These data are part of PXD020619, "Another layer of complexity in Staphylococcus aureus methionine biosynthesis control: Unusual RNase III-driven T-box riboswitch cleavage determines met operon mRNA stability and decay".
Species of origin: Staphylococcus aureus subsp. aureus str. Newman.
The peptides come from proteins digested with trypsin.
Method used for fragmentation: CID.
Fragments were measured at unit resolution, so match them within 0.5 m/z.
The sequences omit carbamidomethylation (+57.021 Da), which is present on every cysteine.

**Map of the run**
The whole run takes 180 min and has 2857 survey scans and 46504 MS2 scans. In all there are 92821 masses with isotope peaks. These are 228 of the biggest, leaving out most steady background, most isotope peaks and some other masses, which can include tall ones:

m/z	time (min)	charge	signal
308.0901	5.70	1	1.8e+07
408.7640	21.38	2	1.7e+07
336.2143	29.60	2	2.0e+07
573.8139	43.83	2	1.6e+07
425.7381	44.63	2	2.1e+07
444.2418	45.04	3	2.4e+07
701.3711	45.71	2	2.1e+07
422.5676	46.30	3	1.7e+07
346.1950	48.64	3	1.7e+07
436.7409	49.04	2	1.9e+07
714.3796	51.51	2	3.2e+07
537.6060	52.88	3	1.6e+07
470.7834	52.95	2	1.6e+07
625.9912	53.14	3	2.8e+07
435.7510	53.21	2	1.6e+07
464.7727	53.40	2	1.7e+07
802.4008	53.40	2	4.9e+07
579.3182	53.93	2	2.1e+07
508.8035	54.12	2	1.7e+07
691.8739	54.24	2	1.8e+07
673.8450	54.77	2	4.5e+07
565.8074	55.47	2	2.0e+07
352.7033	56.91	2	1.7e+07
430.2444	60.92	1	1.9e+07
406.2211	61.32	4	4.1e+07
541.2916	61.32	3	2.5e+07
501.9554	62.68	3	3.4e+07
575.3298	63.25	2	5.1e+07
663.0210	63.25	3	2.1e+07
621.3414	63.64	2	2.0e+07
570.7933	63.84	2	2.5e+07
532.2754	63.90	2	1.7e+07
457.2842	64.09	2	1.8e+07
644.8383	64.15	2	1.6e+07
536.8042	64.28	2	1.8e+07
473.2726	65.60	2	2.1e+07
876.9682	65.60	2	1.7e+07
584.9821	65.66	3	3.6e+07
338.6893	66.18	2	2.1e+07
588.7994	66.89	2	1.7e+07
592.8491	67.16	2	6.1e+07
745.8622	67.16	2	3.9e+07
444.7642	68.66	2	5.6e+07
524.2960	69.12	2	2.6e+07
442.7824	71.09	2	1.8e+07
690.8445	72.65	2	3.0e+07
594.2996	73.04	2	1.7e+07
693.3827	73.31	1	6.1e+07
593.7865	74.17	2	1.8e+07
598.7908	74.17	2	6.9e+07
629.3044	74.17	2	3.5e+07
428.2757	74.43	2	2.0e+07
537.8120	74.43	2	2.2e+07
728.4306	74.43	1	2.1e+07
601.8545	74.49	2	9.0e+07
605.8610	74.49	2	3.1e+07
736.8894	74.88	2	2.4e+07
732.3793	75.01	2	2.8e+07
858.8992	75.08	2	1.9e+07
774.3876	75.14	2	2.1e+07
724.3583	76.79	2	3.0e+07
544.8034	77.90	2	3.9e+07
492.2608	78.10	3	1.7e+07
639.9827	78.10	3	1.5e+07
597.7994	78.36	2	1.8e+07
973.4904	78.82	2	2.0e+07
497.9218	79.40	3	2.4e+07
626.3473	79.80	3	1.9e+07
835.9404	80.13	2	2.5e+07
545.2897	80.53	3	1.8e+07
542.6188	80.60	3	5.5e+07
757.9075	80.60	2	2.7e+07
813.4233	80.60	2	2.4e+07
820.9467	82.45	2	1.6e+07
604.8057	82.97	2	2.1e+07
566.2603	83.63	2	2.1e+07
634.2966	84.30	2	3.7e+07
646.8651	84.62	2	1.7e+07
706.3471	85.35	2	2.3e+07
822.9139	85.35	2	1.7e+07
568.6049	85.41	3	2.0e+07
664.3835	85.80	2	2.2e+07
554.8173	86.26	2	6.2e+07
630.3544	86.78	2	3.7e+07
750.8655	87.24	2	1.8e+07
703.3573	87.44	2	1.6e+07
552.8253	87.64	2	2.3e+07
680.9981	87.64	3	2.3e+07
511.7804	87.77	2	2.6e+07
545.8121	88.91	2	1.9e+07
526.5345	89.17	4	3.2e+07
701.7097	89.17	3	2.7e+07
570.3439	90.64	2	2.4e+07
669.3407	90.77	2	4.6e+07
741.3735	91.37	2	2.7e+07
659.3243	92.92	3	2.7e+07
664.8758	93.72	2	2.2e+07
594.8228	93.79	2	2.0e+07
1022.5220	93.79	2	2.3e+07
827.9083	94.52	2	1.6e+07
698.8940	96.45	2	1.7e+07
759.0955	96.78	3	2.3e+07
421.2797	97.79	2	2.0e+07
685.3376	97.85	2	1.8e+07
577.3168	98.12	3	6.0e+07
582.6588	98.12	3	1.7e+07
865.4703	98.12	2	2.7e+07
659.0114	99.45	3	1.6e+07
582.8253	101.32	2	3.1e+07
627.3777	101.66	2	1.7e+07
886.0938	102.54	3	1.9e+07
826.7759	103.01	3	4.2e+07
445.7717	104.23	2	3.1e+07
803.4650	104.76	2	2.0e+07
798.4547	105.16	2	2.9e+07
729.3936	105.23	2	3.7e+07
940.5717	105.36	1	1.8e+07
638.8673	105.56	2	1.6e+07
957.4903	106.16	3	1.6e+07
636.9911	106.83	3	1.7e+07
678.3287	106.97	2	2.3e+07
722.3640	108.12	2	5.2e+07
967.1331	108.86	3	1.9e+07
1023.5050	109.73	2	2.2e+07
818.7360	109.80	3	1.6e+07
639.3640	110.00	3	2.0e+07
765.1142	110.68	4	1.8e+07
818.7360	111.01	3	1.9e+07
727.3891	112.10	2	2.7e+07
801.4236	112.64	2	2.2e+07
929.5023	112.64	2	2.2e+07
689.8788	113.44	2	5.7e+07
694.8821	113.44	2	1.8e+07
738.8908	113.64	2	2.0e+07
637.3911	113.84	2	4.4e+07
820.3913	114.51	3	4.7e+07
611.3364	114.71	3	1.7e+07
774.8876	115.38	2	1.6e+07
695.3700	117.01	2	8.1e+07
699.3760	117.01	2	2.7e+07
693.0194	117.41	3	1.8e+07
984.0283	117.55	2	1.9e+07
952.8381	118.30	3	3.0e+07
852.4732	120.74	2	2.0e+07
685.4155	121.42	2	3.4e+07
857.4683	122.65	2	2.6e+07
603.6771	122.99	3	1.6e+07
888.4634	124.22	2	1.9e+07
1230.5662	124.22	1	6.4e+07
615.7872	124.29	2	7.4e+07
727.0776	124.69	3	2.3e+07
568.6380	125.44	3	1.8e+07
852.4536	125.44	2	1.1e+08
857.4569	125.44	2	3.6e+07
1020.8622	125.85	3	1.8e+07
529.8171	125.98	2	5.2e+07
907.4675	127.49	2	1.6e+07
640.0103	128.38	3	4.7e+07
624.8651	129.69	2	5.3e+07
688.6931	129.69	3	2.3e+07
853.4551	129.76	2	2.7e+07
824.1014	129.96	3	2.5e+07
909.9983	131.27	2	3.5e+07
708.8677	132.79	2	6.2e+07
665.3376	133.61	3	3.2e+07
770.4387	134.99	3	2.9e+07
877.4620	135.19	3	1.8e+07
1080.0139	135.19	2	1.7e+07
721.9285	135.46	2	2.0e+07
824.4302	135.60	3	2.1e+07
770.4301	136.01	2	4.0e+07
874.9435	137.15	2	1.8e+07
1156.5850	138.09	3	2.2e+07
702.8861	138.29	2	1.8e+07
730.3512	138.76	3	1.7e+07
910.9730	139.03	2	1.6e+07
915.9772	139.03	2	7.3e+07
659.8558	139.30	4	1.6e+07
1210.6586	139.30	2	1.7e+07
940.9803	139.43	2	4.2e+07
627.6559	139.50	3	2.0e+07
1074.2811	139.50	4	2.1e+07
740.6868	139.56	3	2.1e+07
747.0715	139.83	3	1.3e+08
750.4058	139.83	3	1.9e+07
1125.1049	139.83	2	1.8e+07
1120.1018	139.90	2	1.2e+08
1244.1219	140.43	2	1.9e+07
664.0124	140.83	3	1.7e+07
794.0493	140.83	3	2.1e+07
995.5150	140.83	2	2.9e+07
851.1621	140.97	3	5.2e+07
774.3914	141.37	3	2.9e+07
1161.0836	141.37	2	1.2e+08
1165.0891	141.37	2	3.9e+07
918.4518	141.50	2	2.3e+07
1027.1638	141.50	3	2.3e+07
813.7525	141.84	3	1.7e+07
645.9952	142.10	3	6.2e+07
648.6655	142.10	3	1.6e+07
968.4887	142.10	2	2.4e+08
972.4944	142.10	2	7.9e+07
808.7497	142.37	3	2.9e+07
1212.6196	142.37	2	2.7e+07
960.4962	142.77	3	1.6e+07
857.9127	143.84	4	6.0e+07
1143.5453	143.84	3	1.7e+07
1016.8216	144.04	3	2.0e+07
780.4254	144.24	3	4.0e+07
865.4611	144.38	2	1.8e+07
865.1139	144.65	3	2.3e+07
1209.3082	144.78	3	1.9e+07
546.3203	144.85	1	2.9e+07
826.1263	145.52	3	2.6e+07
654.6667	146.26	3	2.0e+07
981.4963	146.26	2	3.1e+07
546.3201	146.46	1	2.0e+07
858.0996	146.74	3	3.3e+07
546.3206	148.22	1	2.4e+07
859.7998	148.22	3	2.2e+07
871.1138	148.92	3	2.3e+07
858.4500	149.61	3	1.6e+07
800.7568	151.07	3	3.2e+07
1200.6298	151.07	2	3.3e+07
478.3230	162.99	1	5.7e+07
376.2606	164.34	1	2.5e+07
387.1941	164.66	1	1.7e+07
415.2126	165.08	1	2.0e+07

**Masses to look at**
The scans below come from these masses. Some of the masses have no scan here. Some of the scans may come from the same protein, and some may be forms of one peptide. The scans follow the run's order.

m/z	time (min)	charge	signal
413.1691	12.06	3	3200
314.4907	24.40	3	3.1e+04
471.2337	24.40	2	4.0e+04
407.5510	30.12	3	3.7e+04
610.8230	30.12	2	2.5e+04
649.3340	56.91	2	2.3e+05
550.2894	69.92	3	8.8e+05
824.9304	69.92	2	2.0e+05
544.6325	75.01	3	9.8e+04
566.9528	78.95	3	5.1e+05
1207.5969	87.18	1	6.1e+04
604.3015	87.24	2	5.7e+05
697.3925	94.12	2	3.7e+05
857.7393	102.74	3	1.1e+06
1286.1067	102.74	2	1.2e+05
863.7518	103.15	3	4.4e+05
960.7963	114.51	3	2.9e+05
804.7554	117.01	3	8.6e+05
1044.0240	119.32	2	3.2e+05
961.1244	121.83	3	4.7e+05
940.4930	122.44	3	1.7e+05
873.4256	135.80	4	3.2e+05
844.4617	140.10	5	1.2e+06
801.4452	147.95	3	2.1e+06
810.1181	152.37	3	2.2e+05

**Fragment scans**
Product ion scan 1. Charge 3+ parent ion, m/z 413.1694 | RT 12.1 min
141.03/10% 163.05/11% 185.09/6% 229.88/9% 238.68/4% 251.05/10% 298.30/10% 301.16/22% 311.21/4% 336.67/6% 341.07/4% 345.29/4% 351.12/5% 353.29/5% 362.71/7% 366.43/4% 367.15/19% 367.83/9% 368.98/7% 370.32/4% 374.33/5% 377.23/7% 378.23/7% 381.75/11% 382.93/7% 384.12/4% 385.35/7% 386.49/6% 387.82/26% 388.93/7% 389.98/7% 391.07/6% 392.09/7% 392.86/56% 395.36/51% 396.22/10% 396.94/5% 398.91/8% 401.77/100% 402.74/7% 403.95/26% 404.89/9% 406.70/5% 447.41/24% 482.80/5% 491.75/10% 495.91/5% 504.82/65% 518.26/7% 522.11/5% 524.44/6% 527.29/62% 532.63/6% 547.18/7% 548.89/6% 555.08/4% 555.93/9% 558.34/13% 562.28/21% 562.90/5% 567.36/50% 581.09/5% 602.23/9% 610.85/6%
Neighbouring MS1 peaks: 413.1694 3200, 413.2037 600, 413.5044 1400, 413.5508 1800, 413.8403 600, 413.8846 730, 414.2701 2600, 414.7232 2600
Labelled peaks: y9(2+) = 504.82; y8(2+) = 447.41; y10(2+) = 562.28; y7(2+) = 367.15; b6(2+) = 381.75; b5 = 602.23; b2 = 229.88
Best candidate: NDDCPCGSGKK
Match confidence: secure, 98%
Protein: Protein translocase subunit SecA 1 (secA1, A6QF62)

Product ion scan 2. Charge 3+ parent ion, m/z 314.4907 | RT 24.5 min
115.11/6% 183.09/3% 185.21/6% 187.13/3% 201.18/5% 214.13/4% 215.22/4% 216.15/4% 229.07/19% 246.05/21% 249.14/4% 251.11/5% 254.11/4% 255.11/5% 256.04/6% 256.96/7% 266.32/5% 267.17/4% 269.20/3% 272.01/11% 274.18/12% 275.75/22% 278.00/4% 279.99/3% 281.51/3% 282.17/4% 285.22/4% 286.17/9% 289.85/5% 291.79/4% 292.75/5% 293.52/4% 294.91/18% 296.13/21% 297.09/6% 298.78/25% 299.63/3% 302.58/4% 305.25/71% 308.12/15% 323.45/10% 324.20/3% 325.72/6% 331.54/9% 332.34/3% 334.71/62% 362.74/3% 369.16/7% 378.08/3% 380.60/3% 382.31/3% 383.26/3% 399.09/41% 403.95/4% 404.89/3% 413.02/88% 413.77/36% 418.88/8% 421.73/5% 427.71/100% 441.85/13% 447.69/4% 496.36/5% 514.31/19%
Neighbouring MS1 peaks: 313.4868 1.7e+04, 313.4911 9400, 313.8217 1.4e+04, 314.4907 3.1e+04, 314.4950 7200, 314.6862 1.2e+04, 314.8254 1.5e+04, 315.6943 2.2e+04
Labelled peaks: y6(2+) = 427.71; b6(2+) = 413.02; y5(2+) = 334.71; b6(3+) = 275.75; a2 = 246.05; b2 = 274.18; y2 = 255.11; y3 = 383.26
Best candidate: SWREQHV
Match confidence: secure, 98%
Protein: Phosphoribosylformylglycinamidine synthase subunit PurQ (purQ, P65904)

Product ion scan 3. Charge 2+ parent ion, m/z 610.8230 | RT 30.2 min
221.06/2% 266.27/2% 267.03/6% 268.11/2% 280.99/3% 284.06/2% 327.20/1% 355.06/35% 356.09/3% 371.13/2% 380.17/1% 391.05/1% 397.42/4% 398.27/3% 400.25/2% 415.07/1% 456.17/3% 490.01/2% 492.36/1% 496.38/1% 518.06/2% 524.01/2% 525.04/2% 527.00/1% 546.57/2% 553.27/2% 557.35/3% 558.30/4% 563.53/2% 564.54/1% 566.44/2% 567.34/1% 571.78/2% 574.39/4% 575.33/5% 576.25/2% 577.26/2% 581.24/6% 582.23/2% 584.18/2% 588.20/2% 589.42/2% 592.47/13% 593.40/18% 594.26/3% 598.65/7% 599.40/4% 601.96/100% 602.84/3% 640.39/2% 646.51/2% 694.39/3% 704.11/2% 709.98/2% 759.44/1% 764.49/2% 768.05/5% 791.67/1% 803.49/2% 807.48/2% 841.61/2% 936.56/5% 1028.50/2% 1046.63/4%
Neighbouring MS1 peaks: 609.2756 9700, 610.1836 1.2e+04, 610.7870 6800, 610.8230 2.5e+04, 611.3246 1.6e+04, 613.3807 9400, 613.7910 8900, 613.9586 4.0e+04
Labelled peaks: parent-18(2+) = 601.96; y4 = 581.24; y7 = 936.56; b8 = 1046.63; b3-17 = 397.42; y5 = 694.39; y6 = 807.48; y3-18 = 400.25; y4 13C = 582.23
Best candidate: QREIIYNER
Match confidence: secure, 99%
Protein: Protein translocase subunit SecA 1 (secA1, A6QF62)

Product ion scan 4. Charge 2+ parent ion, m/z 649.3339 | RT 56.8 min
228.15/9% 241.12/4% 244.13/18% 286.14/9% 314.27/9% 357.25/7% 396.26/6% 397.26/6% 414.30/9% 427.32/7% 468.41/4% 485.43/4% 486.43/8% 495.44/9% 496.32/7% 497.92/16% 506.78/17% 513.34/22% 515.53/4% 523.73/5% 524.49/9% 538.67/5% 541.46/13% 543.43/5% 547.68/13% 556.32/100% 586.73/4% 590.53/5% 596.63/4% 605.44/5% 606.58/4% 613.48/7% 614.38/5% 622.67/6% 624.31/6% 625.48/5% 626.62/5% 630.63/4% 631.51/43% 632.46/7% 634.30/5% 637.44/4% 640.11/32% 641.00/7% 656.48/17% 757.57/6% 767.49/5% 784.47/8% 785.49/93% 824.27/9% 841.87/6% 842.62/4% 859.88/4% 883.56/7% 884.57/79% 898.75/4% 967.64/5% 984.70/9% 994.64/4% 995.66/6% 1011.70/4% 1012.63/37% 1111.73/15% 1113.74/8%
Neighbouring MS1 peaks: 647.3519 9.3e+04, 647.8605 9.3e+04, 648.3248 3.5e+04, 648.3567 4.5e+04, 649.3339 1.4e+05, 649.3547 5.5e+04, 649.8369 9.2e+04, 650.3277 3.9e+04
Labelled peaks: y9(2+) = 556.32; y6 = 785.49; y7 = 884.57; y8 = 1012.63; parent-18(2+) = 640.11; b5 = 513.34; y5 = 656.48; y8(2+) = 506.78; y8-18(2+) = 497.92; y9 = 1111.73; y4 = 541.46; b4 = 414.30; b3 = 286.14; y4-17 = 524.49; b9 = 984.70; b5-18 = 495.44; y2 = 314.27; b10 = 1113.74; y3 = 427.32; b7 = 757.57; b4-18 = 396.26; y8-17 = 995.66; y6-18 = 767.49; b9-17 = 967.64; a5 = 485.43; y8-18 = 994.64
Best candidate: SVVQVEDNIER(+10)
Match confidence: secure, 99%
Protein: Protein translocase subunit SecA 1 (secA1, A6QF62)

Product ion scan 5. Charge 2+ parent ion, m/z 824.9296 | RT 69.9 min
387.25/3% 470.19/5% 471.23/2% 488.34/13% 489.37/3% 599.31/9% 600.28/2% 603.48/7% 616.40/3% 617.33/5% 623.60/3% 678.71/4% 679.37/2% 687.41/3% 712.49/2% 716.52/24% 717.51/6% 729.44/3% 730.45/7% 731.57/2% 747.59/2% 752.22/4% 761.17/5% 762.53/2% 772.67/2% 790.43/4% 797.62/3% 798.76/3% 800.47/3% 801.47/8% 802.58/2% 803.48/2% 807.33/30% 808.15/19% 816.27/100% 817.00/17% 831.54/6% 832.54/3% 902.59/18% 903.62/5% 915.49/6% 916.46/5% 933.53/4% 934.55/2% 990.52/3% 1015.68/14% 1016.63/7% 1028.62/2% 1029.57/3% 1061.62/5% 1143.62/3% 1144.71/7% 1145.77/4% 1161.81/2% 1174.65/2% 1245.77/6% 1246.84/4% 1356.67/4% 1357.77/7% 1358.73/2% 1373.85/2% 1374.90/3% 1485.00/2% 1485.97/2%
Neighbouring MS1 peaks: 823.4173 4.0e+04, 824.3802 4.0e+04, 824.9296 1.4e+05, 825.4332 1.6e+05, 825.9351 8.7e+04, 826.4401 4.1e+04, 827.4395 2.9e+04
Labelled peaks: parent-18(2+) = 816.27; y6 = 716.52; y8 = 902.59; y9 = 1015.68; b4-17 or y4 = 488.34; b7-17 = 801.47; b6-17 = 730.45; b12-17 = 1357.77; y10 = 1144.71; y5 = 603.48; y9 13C = 1016.63; y6 13C = 717.51; b8-18 = 915.49; y7 = 831.54; y11 = 1245.77; y8 13C = 903.62; b5-17 = 617.33; y13(2+) = 761.17; y11 13C = 1246.84; b8 = 933.53; y10 13C = 1145.77; b10-18 = 1143.62; b7-18 = 800.47; b6-18 = 729.44; y11(2+) = 623.60; y7 13C = 832.54; y12(2+) = 687.41; b5-18 = 616.40; b3-17 = 387.25; b9-17 = 1029.57; y12 = 1373.85; b6-17 13C = 731.57; b7-17 13C = 802.58; b12-17 13C = 1358.73; b6 = 747.59; b8 13C = 934.55; b9-18 = 1028.62
Best candidate: QFQTELADIDNVKK
Match confidence: secure, 99%
Protein: Protein translocase subunit SecA 1 (secA1, A6QF62)

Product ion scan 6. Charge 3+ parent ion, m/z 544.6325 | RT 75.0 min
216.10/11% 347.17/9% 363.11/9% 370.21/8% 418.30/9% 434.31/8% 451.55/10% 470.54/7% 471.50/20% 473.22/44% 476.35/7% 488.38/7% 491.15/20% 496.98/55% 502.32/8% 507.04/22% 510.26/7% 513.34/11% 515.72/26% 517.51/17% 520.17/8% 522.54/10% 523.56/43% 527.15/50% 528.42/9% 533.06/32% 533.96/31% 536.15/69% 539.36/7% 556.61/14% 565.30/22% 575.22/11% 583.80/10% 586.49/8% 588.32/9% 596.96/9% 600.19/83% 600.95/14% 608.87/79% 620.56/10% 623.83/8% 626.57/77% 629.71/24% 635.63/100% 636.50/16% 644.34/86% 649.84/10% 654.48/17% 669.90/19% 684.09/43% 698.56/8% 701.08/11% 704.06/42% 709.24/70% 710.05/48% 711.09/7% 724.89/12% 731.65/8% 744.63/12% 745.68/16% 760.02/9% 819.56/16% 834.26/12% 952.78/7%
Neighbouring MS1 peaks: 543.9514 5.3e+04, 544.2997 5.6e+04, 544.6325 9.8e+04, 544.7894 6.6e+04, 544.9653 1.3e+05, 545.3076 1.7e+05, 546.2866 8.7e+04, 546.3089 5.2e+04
Labelled peaks: y12(2+) = 635.63; y11(2+) = 600.19; y13(2+) = 709.24; y14(3+) = 496.98; y13(3+) = 473.22; y9(2+) = 507.04; y8(2+) = 471.50; y10(2+) = 556.61; y14(2+) = 744.63; b3 = 216.10; y4-18 = 513.34; b10(2+) = 451.55; b4 = 363.11; b5 = 434.31; y6 = 731.65
Best candidate: SGAM(ox)ASVAPIISEVKR
Match confidence: probable, 95%
Protein: Phosphoribosylformylglycinamidine synthase subunit PurQ (purQ, P65904)

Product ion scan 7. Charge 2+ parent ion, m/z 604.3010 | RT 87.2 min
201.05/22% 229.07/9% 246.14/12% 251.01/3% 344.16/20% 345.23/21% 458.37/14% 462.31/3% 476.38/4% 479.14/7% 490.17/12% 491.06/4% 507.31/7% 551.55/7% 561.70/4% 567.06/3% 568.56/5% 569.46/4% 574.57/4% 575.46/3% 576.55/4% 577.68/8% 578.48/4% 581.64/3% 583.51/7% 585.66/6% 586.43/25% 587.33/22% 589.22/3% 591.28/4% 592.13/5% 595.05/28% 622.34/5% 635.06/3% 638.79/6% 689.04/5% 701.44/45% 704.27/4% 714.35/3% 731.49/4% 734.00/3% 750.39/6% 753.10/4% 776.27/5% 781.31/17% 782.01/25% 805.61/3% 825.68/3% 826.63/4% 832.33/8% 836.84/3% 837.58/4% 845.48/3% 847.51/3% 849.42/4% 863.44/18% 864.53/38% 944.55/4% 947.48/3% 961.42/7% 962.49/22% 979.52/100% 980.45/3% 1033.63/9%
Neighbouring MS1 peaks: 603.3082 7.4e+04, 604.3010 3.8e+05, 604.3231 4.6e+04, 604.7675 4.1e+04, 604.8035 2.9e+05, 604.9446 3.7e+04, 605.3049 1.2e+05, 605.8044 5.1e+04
Labelled peaks: y8 = 979.52; y6 = 701.44; y7 = 864.53; y5 = 586.43; b8 = 962.49; a2 = 201.05; y3 = 345.23; b3 = 344.16; b7 = 863.44; y4 = 458.37; y8(2+) or b4-17 = 490.17; y2 = 246.14; b9 = 1033.63; b2 = 229.07; b4 = 507.31; y8-18 = 961.42; b6 = 750.39; b5 = 622.34; b8-18 = 944.55; y7-17 = 847.51; b7-18 = 845.48; y8 13C = 980.45
Best candidate: DIDYDQIVAR
Match confidence: secure, 99%
Protein: Haloacid dehalogenase-like hydrolase (NWMN_2221, A0A0H3KIF3)

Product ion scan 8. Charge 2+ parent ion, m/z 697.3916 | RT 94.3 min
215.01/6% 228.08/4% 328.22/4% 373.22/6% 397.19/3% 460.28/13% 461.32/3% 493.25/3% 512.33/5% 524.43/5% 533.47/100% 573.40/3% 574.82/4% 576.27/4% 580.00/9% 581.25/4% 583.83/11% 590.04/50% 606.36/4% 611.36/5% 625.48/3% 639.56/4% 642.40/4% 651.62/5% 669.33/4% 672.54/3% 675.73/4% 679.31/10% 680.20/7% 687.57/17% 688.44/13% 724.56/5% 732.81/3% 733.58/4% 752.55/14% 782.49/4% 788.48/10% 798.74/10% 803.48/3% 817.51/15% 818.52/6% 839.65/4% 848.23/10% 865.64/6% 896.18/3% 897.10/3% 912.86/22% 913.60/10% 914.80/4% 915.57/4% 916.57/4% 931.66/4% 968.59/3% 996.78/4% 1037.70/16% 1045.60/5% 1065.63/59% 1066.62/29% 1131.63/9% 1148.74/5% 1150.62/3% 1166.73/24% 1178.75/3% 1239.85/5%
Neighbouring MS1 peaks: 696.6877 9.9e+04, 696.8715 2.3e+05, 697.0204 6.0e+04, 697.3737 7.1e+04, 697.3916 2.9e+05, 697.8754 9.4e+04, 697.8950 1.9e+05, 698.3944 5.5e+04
Labelled peaks: no ion series assigned
Best candidate: unknown

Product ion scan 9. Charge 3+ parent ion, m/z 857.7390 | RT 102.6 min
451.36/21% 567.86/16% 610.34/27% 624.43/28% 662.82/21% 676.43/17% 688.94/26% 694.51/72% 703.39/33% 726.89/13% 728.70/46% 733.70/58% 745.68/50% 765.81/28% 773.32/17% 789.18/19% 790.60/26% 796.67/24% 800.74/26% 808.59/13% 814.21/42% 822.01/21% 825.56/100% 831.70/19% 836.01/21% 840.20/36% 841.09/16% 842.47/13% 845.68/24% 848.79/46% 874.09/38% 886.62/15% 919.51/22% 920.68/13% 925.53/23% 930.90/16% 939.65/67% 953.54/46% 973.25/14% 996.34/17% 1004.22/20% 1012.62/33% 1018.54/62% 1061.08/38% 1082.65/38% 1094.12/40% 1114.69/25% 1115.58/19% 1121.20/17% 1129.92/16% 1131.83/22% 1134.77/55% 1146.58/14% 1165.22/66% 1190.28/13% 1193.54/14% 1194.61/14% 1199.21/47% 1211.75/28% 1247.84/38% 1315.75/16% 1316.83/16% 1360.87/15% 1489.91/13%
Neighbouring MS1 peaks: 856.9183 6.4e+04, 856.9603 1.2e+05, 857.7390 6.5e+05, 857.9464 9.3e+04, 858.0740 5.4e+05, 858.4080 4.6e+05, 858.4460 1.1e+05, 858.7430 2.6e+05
Labelled peaks: y6 = 825.56; y5 = 694.51; b16(2+) = 939.65; y19(2+) = 1165.22; b10 or b19(2+) = 1134.77; b13(2+) = 745.68; b20(2+) = 1199.21; y7 = 953.54; y17(2+) = 1094.12; b11 = 1247.84; b18(2+) = 1061.08; y8 = 1082.65; b15(2+) = 874.09; y16(2+) = 1012.62; b11(2+) = 624.43; y9 = 1211.75; y3 = 451.36; y10(2+) = 662.82; b6 or y5-18 = 676.43; b10(2+) = 567.86; y18(2+) = 1129.92; b12 = 1360.87; b20-18(2+) = 1190.28; b13 = 1489.91
Best candidate: IEAAYQSQKDILEEQMNEFER
Match confidence: secure, 99%
Protein: Protein translocase subunit SecA 1 (secA1, A6QF62)

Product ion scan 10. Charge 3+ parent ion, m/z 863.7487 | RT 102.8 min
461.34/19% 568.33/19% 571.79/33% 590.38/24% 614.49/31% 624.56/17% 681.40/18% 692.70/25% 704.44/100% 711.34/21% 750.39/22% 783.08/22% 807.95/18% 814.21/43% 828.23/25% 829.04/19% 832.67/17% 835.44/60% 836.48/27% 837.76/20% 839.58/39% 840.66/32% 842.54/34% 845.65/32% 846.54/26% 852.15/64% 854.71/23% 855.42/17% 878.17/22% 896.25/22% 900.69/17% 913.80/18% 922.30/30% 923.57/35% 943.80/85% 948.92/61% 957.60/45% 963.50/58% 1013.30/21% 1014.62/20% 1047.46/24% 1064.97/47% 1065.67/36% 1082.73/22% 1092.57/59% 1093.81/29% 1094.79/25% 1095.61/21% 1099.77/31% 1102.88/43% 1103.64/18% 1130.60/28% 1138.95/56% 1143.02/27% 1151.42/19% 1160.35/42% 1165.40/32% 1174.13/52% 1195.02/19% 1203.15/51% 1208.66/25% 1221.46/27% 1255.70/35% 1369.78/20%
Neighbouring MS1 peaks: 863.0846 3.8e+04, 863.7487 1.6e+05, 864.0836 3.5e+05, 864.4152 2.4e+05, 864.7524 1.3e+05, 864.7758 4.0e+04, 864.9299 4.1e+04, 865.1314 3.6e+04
Labelled peaks: y5 = 704.44; b16(2+) = 943.80; y6 = 835.44; y8 = 1092.57; y7 = 963.50; y18(2+) or b19(2+) = 1138.95; y19(2+) = 1174.13; b20(2+) = 1203.15; b18(2+) = 1064.97; y15(2+) = 957.60; b14(2+) = 814.21; b11 = 1255.70; b10(2+) = 571.79; y9 = 1221.46; y6 13C = 836.48; y4 = 590.38; b15(2+) = 878.17; y3 = 461.34; y16(3+) = 681.40
Best candidate: IEAAYQSQK(+8)DILEEQMNEFER(+10)
Match confidence: secure, 99%
Protein: Protein translocase subunit SecA 1 (secA1, A6QF62)

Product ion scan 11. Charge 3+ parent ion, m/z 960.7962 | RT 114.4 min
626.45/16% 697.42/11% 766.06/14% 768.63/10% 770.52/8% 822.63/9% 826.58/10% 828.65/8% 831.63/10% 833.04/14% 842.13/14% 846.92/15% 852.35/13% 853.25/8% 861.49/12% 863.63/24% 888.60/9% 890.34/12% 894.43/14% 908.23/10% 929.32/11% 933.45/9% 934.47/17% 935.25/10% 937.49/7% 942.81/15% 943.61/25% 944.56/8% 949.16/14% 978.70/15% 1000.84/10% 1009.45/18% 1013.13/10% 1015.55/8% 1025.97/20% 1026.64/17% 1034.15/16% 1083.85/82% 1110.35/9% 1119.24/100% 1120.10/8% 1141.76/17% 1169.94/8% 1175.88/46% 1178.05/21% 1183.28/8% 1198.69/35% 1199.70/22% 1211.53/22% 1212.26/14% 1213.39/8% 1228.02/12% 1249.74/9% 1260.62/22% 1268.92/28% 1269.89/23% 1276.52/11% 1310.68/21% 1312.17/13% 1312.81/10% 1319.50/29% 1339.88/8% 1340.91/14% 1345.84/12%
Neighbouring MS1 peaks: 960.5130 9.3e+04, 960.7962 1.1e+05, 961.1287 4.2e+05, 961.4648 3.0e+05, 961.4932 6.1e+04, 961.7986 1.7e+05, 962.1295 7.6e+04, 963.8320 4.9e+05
Labelled peaks: y20(2+) = 1119.24; y19(2+) = 1083.85; y21(2+) = 1175.88; y10 = 1198.69; b25(2+) = 1319.50; y23(2+) = 1268.92; y7 = 863.63; y10 13C = 1199.70; y9 = 1141.76; b7-18 = 626.45; y8 = 978.70; b17(2+) = 842.13; y15(2+) = 852.35; y24(2+) = 1312.17; y11 = 1345.84; b8-18 = 697.42; b16(2+) = 768.63; b11 = 1015.55
Best candidate: GTVSGEIADGKYGENGFGYDPIFYVPK
Match confidence: secure, 99%
Protein: dITP/XTP pyrophosphatase (SAV1152, P64309)

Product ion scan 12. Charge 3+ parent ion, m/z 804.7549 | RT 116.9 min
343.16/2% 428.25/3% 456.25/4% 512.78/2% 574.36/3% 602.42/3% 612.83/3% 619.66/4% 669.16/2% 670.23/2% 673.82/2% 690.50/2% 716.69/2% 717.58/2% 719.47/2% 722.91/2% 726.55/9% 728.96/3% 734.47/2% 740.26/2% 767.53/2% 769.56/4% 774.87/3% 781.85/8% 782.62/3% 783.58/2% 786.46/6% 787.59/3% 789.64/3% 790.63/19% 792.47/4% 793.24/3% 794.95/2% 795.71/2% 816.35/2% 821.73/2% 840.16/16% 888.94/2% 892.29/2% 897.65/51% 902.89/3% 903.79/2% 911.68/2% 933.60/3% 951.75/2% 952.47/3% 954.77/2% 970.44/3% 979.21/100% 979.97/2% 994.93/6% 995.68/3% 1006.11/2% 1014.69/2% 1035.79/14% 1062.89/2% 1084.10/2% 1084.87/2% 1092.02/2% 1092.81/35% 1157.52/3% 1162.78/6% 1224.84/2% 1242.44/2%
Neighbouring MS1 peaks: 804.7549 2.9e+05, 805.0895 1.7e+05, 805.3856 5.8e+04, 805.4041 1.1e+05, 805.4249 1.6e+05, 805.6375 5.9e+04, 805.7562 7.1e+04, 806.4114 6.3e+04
Labelled peaks: y17(2+) = 979.21; y16(2+) = 897.65; y19(2+) = 1092.81; y14(2+) = 790.63; y15(2+) = 840.16; y18(2+) = 1035.79; y13(2+) = 726.55; y14-18(2+) or y14-17(2+) = 781.85; b4 = 456.25; y5 = 574.36; b3 = 343.16; b6 = 734.47; b7-17 = 816.35
Best candidate: VENLYDVQNVDVISHINTALR
Match confidence: secure, 99%
Protein: Protein translocase subunit SecA 1 (secA1, A6QF62)

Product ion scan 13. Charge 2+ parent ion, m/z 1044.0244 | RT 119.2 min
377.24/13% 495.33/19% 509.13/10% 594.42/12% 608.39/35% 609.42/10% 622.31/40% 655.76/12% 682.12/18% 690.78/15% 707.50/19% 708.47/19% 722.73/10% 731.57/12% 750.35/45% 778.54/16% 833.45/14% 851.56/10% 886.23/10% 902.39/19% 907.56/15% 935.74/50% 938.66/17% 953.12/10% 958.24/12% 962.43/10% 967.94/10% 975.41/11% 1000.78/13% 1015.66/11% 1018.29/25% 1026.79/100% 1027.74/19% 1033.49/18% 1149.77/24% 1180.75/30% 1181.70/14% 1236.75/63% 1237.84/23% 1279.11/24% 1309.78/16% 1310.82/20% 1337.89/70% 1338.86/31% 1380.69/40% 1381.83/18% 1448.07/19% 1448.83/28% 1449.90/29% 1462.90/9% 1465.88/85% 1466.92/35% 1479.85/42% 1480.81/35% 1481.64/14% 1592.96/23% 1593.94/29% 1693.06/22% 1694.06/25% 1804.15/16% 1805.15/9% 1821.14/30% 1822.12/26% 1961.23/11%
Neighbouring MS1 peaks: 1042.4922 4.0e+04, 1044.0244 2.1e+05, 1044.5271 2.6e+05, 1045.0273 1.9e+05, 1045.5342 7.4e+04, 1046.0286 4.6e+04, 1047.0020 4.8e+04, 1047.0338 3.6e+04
Labelled peaks: y13 = 1465.88; y12 = 1337.89; y11 = 1236.75; b16(2+) = 935.74; b6 = 750.35; b13 = 1479.85; b5 = 622.31; b12 = 1380.69; y5 = 608.39; y13 13C = 1466.92; b13 13C = 1480.81; y12 13C = 1338.86; b10 = 1180.75; y16 = 1821.14; y13-17 13C = 1449.90; b14 13C = 1593.94; y13-17 = 1448.83; y16 13C = 1822.12; y15 13C = 1694.06; y10 = 1149.77; b14 = 1592.96; y11 13C = 1237.84; y15 = 1693.06; y4 = 495.33; y6 = 707.50; b9-18 = 1033.49; b12 13C = 1381.83; b8 = 938.66; b11 = 1309.78; y7 = 778.54; y8 = 907.56; b7-18 = 833.45; b10 13C = 1181.70; b3-18 = 377.24; a5 = 594.42; y5 13C = 609.42; b4 = 509.13; b7 = 851.56; b13-17 = 1462.90
Best candidate: HEQNIQTSIEEAVLNYAK
Match confidence: secure, 99%
Protein: Orotidine 5'-phosphate decarboxylase (pyrF, A6QGA5)

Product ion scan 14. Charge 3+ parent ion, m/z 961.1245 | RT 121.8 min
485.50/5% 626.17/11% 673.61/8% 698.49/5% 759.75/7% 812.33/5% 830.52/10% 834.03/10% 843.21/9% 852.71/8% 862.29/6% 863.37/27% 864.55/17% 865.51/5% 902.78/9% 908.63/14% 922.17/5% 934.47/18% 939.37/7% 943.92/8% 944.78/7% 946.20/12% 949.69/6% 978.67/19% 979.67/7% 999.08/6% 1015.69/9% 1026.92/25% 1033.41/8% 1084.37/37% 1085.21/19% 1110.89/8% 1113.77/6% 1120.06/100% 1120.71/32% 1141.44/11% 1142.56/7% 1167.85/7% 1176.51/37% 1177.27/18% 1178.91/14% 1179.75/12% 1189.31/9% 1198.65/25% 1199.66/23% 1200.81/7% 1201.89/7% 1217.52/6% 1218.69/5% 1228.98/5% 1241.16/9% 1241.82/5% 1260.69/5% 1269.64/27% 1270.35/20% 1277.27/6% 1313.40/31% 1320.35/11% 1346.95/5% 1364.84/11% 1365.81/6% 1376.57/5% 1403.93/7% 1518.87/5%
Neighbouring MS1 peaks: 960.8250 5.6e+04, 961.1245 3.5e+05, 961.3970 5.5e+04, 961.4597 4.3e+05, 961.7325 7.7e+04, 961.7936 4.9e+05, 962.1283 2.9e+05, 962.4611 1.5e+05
Labelled peaks: y19(2+) = 1084.37; y21(2+) = 1176.51; y7 = 863.37; y10 = 1198.65; y18(2+) = 1026.92; y10 13C = 1199.66; b24(2+) = 1270.35; y8 = 978.67; y7 13C = 864.55; y25(3+) = 908.63; b14 = 1364.84; y9 = 1141.44; b9 = 830.52; b11 = 1015.69; y11(2+) = 673.61; y15(2+) = 852.71; y8 13C = 979.67; y9 13C = 1142.56; b14 13C = 1365.81
Best candidate: GTVSGEIADGKYGEN(deam)GFGYDPIFYVPK
Match confidence: uncertain, 50%
Other candidates: something unlisted (uncertain, 50%)
Protein: dITP/XTP pyrophosphatase (SAV1152, P64309), if the peptide is right

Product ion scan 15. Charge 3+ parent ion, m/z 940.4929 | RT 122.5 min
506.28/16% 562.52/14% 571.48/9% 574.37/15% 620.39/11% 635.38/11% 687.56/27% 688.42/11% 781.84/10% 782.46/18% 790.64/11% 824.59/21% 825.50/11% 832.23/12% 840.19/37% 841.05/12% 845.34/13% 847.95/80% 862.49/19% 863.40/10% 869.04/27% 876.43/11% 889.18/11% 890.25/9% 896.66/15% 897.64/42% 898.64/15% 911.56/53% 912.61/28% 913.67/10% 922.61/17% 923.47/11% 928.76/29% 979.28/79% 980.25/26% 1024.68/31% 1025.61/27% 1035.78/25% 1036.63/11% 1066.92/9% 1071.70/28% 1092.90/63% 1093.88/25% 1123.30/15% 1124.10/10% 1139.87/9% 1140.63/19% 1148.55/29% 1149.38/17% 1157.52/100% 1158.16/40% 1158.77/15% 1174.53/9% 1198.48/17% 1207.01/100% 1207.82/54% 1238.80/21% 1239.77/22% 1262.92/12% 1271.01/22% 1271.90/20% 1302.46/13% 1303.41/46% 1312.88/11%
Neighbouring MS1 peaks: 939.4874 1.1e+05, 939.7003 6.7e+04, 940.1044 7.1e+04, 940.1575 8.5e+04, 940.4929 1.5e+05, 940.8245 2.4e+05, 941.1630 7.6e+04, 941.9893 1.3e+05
Labelled peaks: y20(2+) = 1157.52; y21(2+) = 1207.01; y22(3+) or b14(2+) = 847.95; y17(2+) = 979.28; y19(2+) = 1092.90; y8 = 911.56; y16(2+) = 897.64; y15(2+) = 840.19; y9 = 1024.68; y8 13C = 912.61; y6 = 687.56; y18(2+) = 1035.78; y22(2+) = 1271.01; b10 = 1239.77; y11 = 1238.80; y7 = 824.59; b7 = 862.49; b9 = 1140.63; b4 = 506.28; b19(2+) = 1123.30; y5 = 574.37; y14(2+) = 790.64; y6 13C = 688.42; y7 13C = 825.50; b5 = 635.38; b7 13C = 863.40; b18(2+) = 1066.92
Best candidate: MFKVENLYDVQNVDVISHINTALR picked at isotope +1
Match confidence: probable, 95%
Protein: Protein translocase subunit SecA 1 (secA1, A6QF62)

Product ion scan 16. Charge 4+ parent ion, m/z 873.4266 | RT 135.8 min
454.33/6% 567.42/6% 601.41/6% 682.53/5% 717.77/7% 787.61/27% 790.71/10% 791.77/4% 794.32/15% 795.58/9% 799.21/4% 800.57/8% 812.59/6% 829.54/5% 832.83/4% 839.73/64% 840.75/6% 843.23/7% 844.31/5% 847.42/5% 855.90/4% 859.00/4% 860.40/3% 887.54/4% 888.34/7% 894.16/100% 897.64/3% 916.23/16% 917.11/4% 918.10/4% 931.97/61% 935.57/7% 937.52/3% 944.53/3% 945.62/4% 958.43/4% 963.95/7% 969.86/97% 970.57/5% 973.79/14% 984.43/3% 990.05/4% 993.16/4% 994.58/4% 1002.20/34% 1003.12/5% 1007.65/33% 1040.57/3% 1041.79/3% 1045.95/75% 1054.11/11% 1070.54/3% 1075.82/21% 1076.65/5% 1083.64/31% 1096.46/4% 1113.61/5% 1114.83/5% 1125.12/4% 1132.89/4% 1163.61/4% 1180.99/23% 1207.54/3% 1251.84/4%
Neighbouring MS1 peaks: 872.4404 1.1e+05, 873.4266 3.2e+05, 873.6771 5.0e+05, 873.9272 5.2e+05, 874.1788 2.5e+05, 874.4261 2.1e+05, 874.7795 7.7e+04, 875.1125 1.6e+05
Labelled peaks: y23(3+) or b16-18(2+) = 894.16; y25(3+) = 969.86; y27(3+) = 1045.95; y22(3+) = 839.73; y18(2+) = 1002.20; y26(3+) = 1007.65; y28(3+) = 1083.64; y21(3+) = 787.61; y21(2+) = 1180.99; y19(2+) = 1075.82; y16(2+) = 916.23; b7-18 = 794.32; y17(2+) = 973.79; b7-17 = 795.58; y5 = 601.41; b9-18 = 1113.61; y7 = 829.54; y15(2+) = 887.54; y8 = 944.53
Best candidate: ENIDLNIYRPLFGN(deam)GSSPDEWKDEVPSIER
Match confidence: uncertain, 50%
Other candidates: something unlisted (uncertain, 50%)
Protein: DinB-like domain-containing protein (NWMN_2591, A0A0H3KAS7), if the peptide is right

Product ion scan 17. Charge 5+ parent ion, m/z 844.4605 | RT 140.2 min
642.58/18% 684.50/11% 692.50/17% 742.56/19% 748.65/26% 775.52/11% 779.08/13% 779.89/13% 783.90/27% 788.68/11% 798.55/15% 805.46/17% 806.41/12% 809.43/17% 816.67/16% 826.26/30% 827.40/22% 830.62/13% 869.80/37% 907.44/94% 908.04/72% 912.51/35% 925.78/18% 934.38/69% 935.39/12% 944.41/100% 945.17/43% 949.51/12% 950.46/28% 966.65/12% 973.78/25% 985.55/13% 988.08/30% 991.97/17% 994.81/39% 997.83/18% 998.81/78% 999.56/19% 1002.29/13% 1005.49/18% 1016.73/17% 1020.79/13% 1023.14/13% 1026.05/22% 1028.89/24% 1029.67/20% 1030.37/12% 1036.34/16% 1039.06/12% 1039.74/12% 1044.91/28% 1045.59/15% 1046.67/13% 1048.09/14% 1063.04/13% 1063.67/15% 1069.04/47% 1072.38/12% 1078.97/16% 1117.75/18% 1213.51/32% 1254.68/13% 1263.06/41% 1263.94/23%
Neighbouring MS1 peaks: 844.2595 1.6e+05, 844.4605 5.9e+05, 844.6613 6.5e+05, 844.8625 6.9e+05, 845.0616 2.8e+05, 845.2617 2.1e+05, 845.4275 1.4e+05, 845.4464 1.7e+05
Labelled peaks: y17(2+) = 934.38; y23(2+) = 1263.06; y16(2+) = 869.80; y25(3+) = 912.51; y22(2+) = 1213.51; b13(2+) = 742.56; y9 or b9 = 985.55
Best candidate: NLTEDDLAIELKQPIVGCNNLEELLVLNAIHIPLHAGK picked at isotope +1
Match confidence: uncertain, 55%
Other candidates: NLTEDDLAIELKQPIVGCNNLEELLVLN(deam)AIHIPLHAGK (outside chance, 10%); something unlisted (outside chance, 35%)
Protein: DinB-like domain-containing protein (NWMN_2591, A0A0H3KAS7), if the peptide is right

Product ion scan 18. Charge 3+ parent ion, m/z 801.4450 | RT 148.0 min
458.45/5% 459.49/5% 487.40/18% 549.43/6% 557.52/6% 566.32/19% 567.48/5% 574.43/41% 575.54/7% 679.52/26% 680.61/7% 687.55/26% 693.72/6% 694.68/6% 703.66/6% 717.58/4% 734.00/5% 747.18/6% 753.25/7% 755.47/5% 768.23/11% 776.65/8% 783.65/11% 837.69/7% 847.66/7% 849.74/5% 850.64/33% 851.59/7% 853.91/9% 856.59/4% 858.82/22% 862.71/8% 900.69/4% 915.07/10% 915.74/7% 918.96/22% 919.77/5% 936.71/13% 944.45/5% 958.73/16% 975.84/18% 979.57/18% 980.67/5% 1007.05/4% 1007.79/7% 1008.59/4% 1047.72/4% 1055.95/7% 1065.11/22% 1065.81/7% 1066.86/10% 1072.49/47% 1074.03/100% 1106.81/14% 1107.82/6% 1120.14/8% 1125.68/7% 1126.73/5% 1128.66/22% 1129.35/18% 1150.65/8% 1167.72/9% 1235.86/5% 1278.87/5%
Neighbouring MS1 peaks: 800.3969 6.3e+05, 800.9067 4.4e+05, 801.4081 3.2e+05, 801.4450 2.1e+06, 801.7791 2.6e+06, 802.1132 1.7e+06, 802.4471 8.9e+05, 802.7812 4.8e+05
Labelled peaks: y20(2+) = 1074.03; b21(2+) = 1072.49; y5 = 574.43; y7 = 850.64; b7 = 679.52; y6 = 687.55; y17(2+) = 918.96; b17(2+) = 858.82; b22(2+) or y21-18(2+) = 1128.66; b6 = 566.32; y4 = 487.40; y8 = 979.57; y18(2+) = 975.84; b19(2+) = 958.73; b12 = 1106.81; b10 = 936.71; b16-18(2+) = 768.23; y14(2+) = 783.65; b18(2+) = 915.07; y9 = 1066.86; y10 = 1167.72; y16(2+) = 862.71; y10-17 = 1150.65; b11 = 1007.79; b7 13C = 680.61; y7 13C = 851.59; y5 13C = 575.54; b9 = 837.69; b6-17 = 549.43; b12 13C = 1107.82; b13 = 1235.86; y13(2+) = 734.00; y8 13C = 980.67; b6 13C = 567.48; b11 13C = 1008.59
Best candidate: AGQPVLLGTVAVETSEYISNLLK
Match confidence: secure, 99%
Protein: Protein translocase subunit SecA 1 (secA1, A6QF62)

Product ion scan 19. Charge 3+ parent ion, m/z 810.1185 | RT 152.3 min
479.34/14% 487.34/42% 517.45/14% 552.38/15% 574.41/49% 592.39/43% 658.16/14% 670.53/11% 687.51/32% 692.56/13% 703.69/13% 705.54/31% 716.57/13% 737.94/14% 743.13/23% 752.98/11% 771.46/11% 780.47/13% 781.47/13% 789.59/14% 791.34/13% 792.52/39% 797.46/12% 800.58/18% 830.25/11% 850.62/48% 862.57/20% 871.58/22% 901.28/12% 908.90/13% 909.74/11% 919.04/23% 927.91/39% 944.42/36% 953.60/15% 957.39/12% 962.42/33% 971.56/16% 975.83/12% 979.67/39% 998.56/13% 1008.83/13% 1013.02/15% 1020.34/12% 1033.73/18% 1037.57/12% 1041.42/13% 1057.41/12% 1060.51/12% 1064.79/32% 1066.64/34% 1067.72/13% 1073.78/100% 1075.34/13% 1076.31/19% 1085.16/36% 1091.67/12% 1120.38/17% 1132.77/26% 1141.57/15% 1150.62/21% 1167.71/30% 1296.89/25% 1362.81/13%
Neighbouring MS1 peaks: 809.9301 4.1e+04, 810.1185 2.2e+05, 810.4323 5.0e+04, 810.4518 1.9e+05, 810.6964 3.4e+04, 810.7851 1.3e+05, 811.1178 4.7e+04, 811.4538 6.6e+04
Compared with scan 18, this peptide measures about 26.02 Da heavier. Recurring here: that scan's y5, y6, y7, y8, y9, y10, y18(2+) and y20(2+). Moved by the same mass, divided by the ion's charge: that scan's b6 to 592.39, b7 to 705.54, b11 to 1033.73, b12 to 1132.77, b17(2+) to 871.58.
Labelled peaks: y20(2+) = 1073.78; y5 = 574.41; y7 = 850.62; b6 = 592.39; y4 = 487.34; b18(2+) = 927.91; y8 = 979.67; b21(2+) = 1085.16; y9 = 1066.64; y6 = 687.51; b7 = 705.54; y10 = 1167.71; b12 = 1132.77; y11 = 1296.89; y17(2+) or b18-18(2+) = 919.04; b17(2+) = 871.58; y10-17 = 1150.62; y16(2+) or b17-18(2+) = 862.57; b21-18(2+) = 1076.31; b11 = 1033.73; b19(2+) = 971.56; b5 = 479.34; b11(2+) = 517.45; y9 13C = 1067.72; b15-18(2+) = 716.57; b14 = 1362.81; y18(2+) = 975.83; y6-17 = 670.53
Best candidate: (+26)-AGQPVLLGTVAVETSEYISNLLK
Match confidence: uncertain, 60%
Other candidates: something unlisted (uncertain, 40%)
Protein: Protein translocase subunit SecA 1 (secA1, A6QF62), if the peptide is right

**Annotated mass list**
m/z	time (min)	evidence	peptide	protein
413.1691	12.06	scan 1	NDDCPCGSGKK	secA1
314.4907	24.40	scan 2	SWREQHV	purQ
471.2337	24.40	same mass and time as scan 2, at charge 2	SWREQHV	purQ
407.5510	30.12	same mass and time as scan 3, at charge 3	QREIIYNER	secA1
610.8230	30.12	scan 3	QREIIYNER	secA1
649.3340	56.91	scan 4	SVVQVEDNIER(+10)	secA1
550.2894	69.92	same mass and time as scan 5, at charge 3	QFQTELADIDNVKK	secA1
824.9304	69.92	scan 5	QFQTELADIDNVKK	secA1
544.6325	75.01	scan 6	SGAM(ox)ASVAPIISEVKR	purQ
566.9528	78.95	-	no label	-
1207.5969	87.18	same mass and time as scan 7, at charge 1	DIDYDQIVAR	Haloacid dehalogenase-like hydrolase (A0A0H3KIF3)
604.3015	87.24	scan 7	DIDYDQIVAR	Haloacid dehalogenase-like hydrolase (A0A0H3KIF3)
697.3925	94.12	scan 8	no label	-
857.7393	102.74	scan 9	IEAAYQSQKDILEEQMNEFER	secA1
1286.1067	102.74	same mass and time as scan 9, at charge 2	IEAAYQSQKDILEEQMNEFER	secA1
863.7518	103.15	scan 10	IEAAYQSQK(+8)DILEEQMNEFER(+10)	secA1
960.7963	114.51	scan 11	GTVSGEIADGKYGENGFGYDPIFYVPK	SAV1152
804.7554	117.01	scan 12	VENLYDVQNVDVISHINTALR	secA1
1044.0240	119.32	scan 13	HEQNIQTSIEEAVLNYAK	pyrF
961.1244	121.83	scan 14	GTVSGEIADGKYGEN(deam)GFGYDPIFYVPK (only a guess)	SAV1152, if the peptide is right
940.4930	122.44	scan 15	MFKVENLYDVQNVDVISHINTALR picked at isotope +1	secA1
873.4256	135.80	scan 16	ENIDLNIYRPLFGN(deam)GSSPDEWKDEVPSIER (uncertain)	DinB-like domain-containing protein (A0A0H3KAS7), if the peptide is right
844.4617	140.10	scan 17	NLTEDDLAIELKQPIVGCNNLEELLVLNAIHIPLHAGK picked at isotope +1 (uncertain)	DinB-like domain-containing protein (A0A0H3KAS7), if the peptide is right
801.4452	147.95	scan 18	AGQPVLLGTVAVETSEYISNLLK	secA1
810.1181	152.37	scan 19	(+26)-AGQPVLLGTVAVETSEYISNLLK (uncertain)	secA1, if the peptide is right

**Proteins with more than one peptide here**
- Scans 1, 3, 4, 5, 9, 10, 12, 15 and 18: 8 peptides of Protein translocase subunit SecA 1 (secA1, A6QF62). These scans cover residues 46-59, 278-301, 434-456, 612-620, 696-716, 781-791 and 826-836 of its 843 residues. Scan 19 may belong here too.
- Scans 2 and 6: 2 peptides of Phosphoribosylformylglycinamidine synthase subunit PurQ (purQ, P65904). These scans cover residues 58-73 and 217-223 of its 223 residues.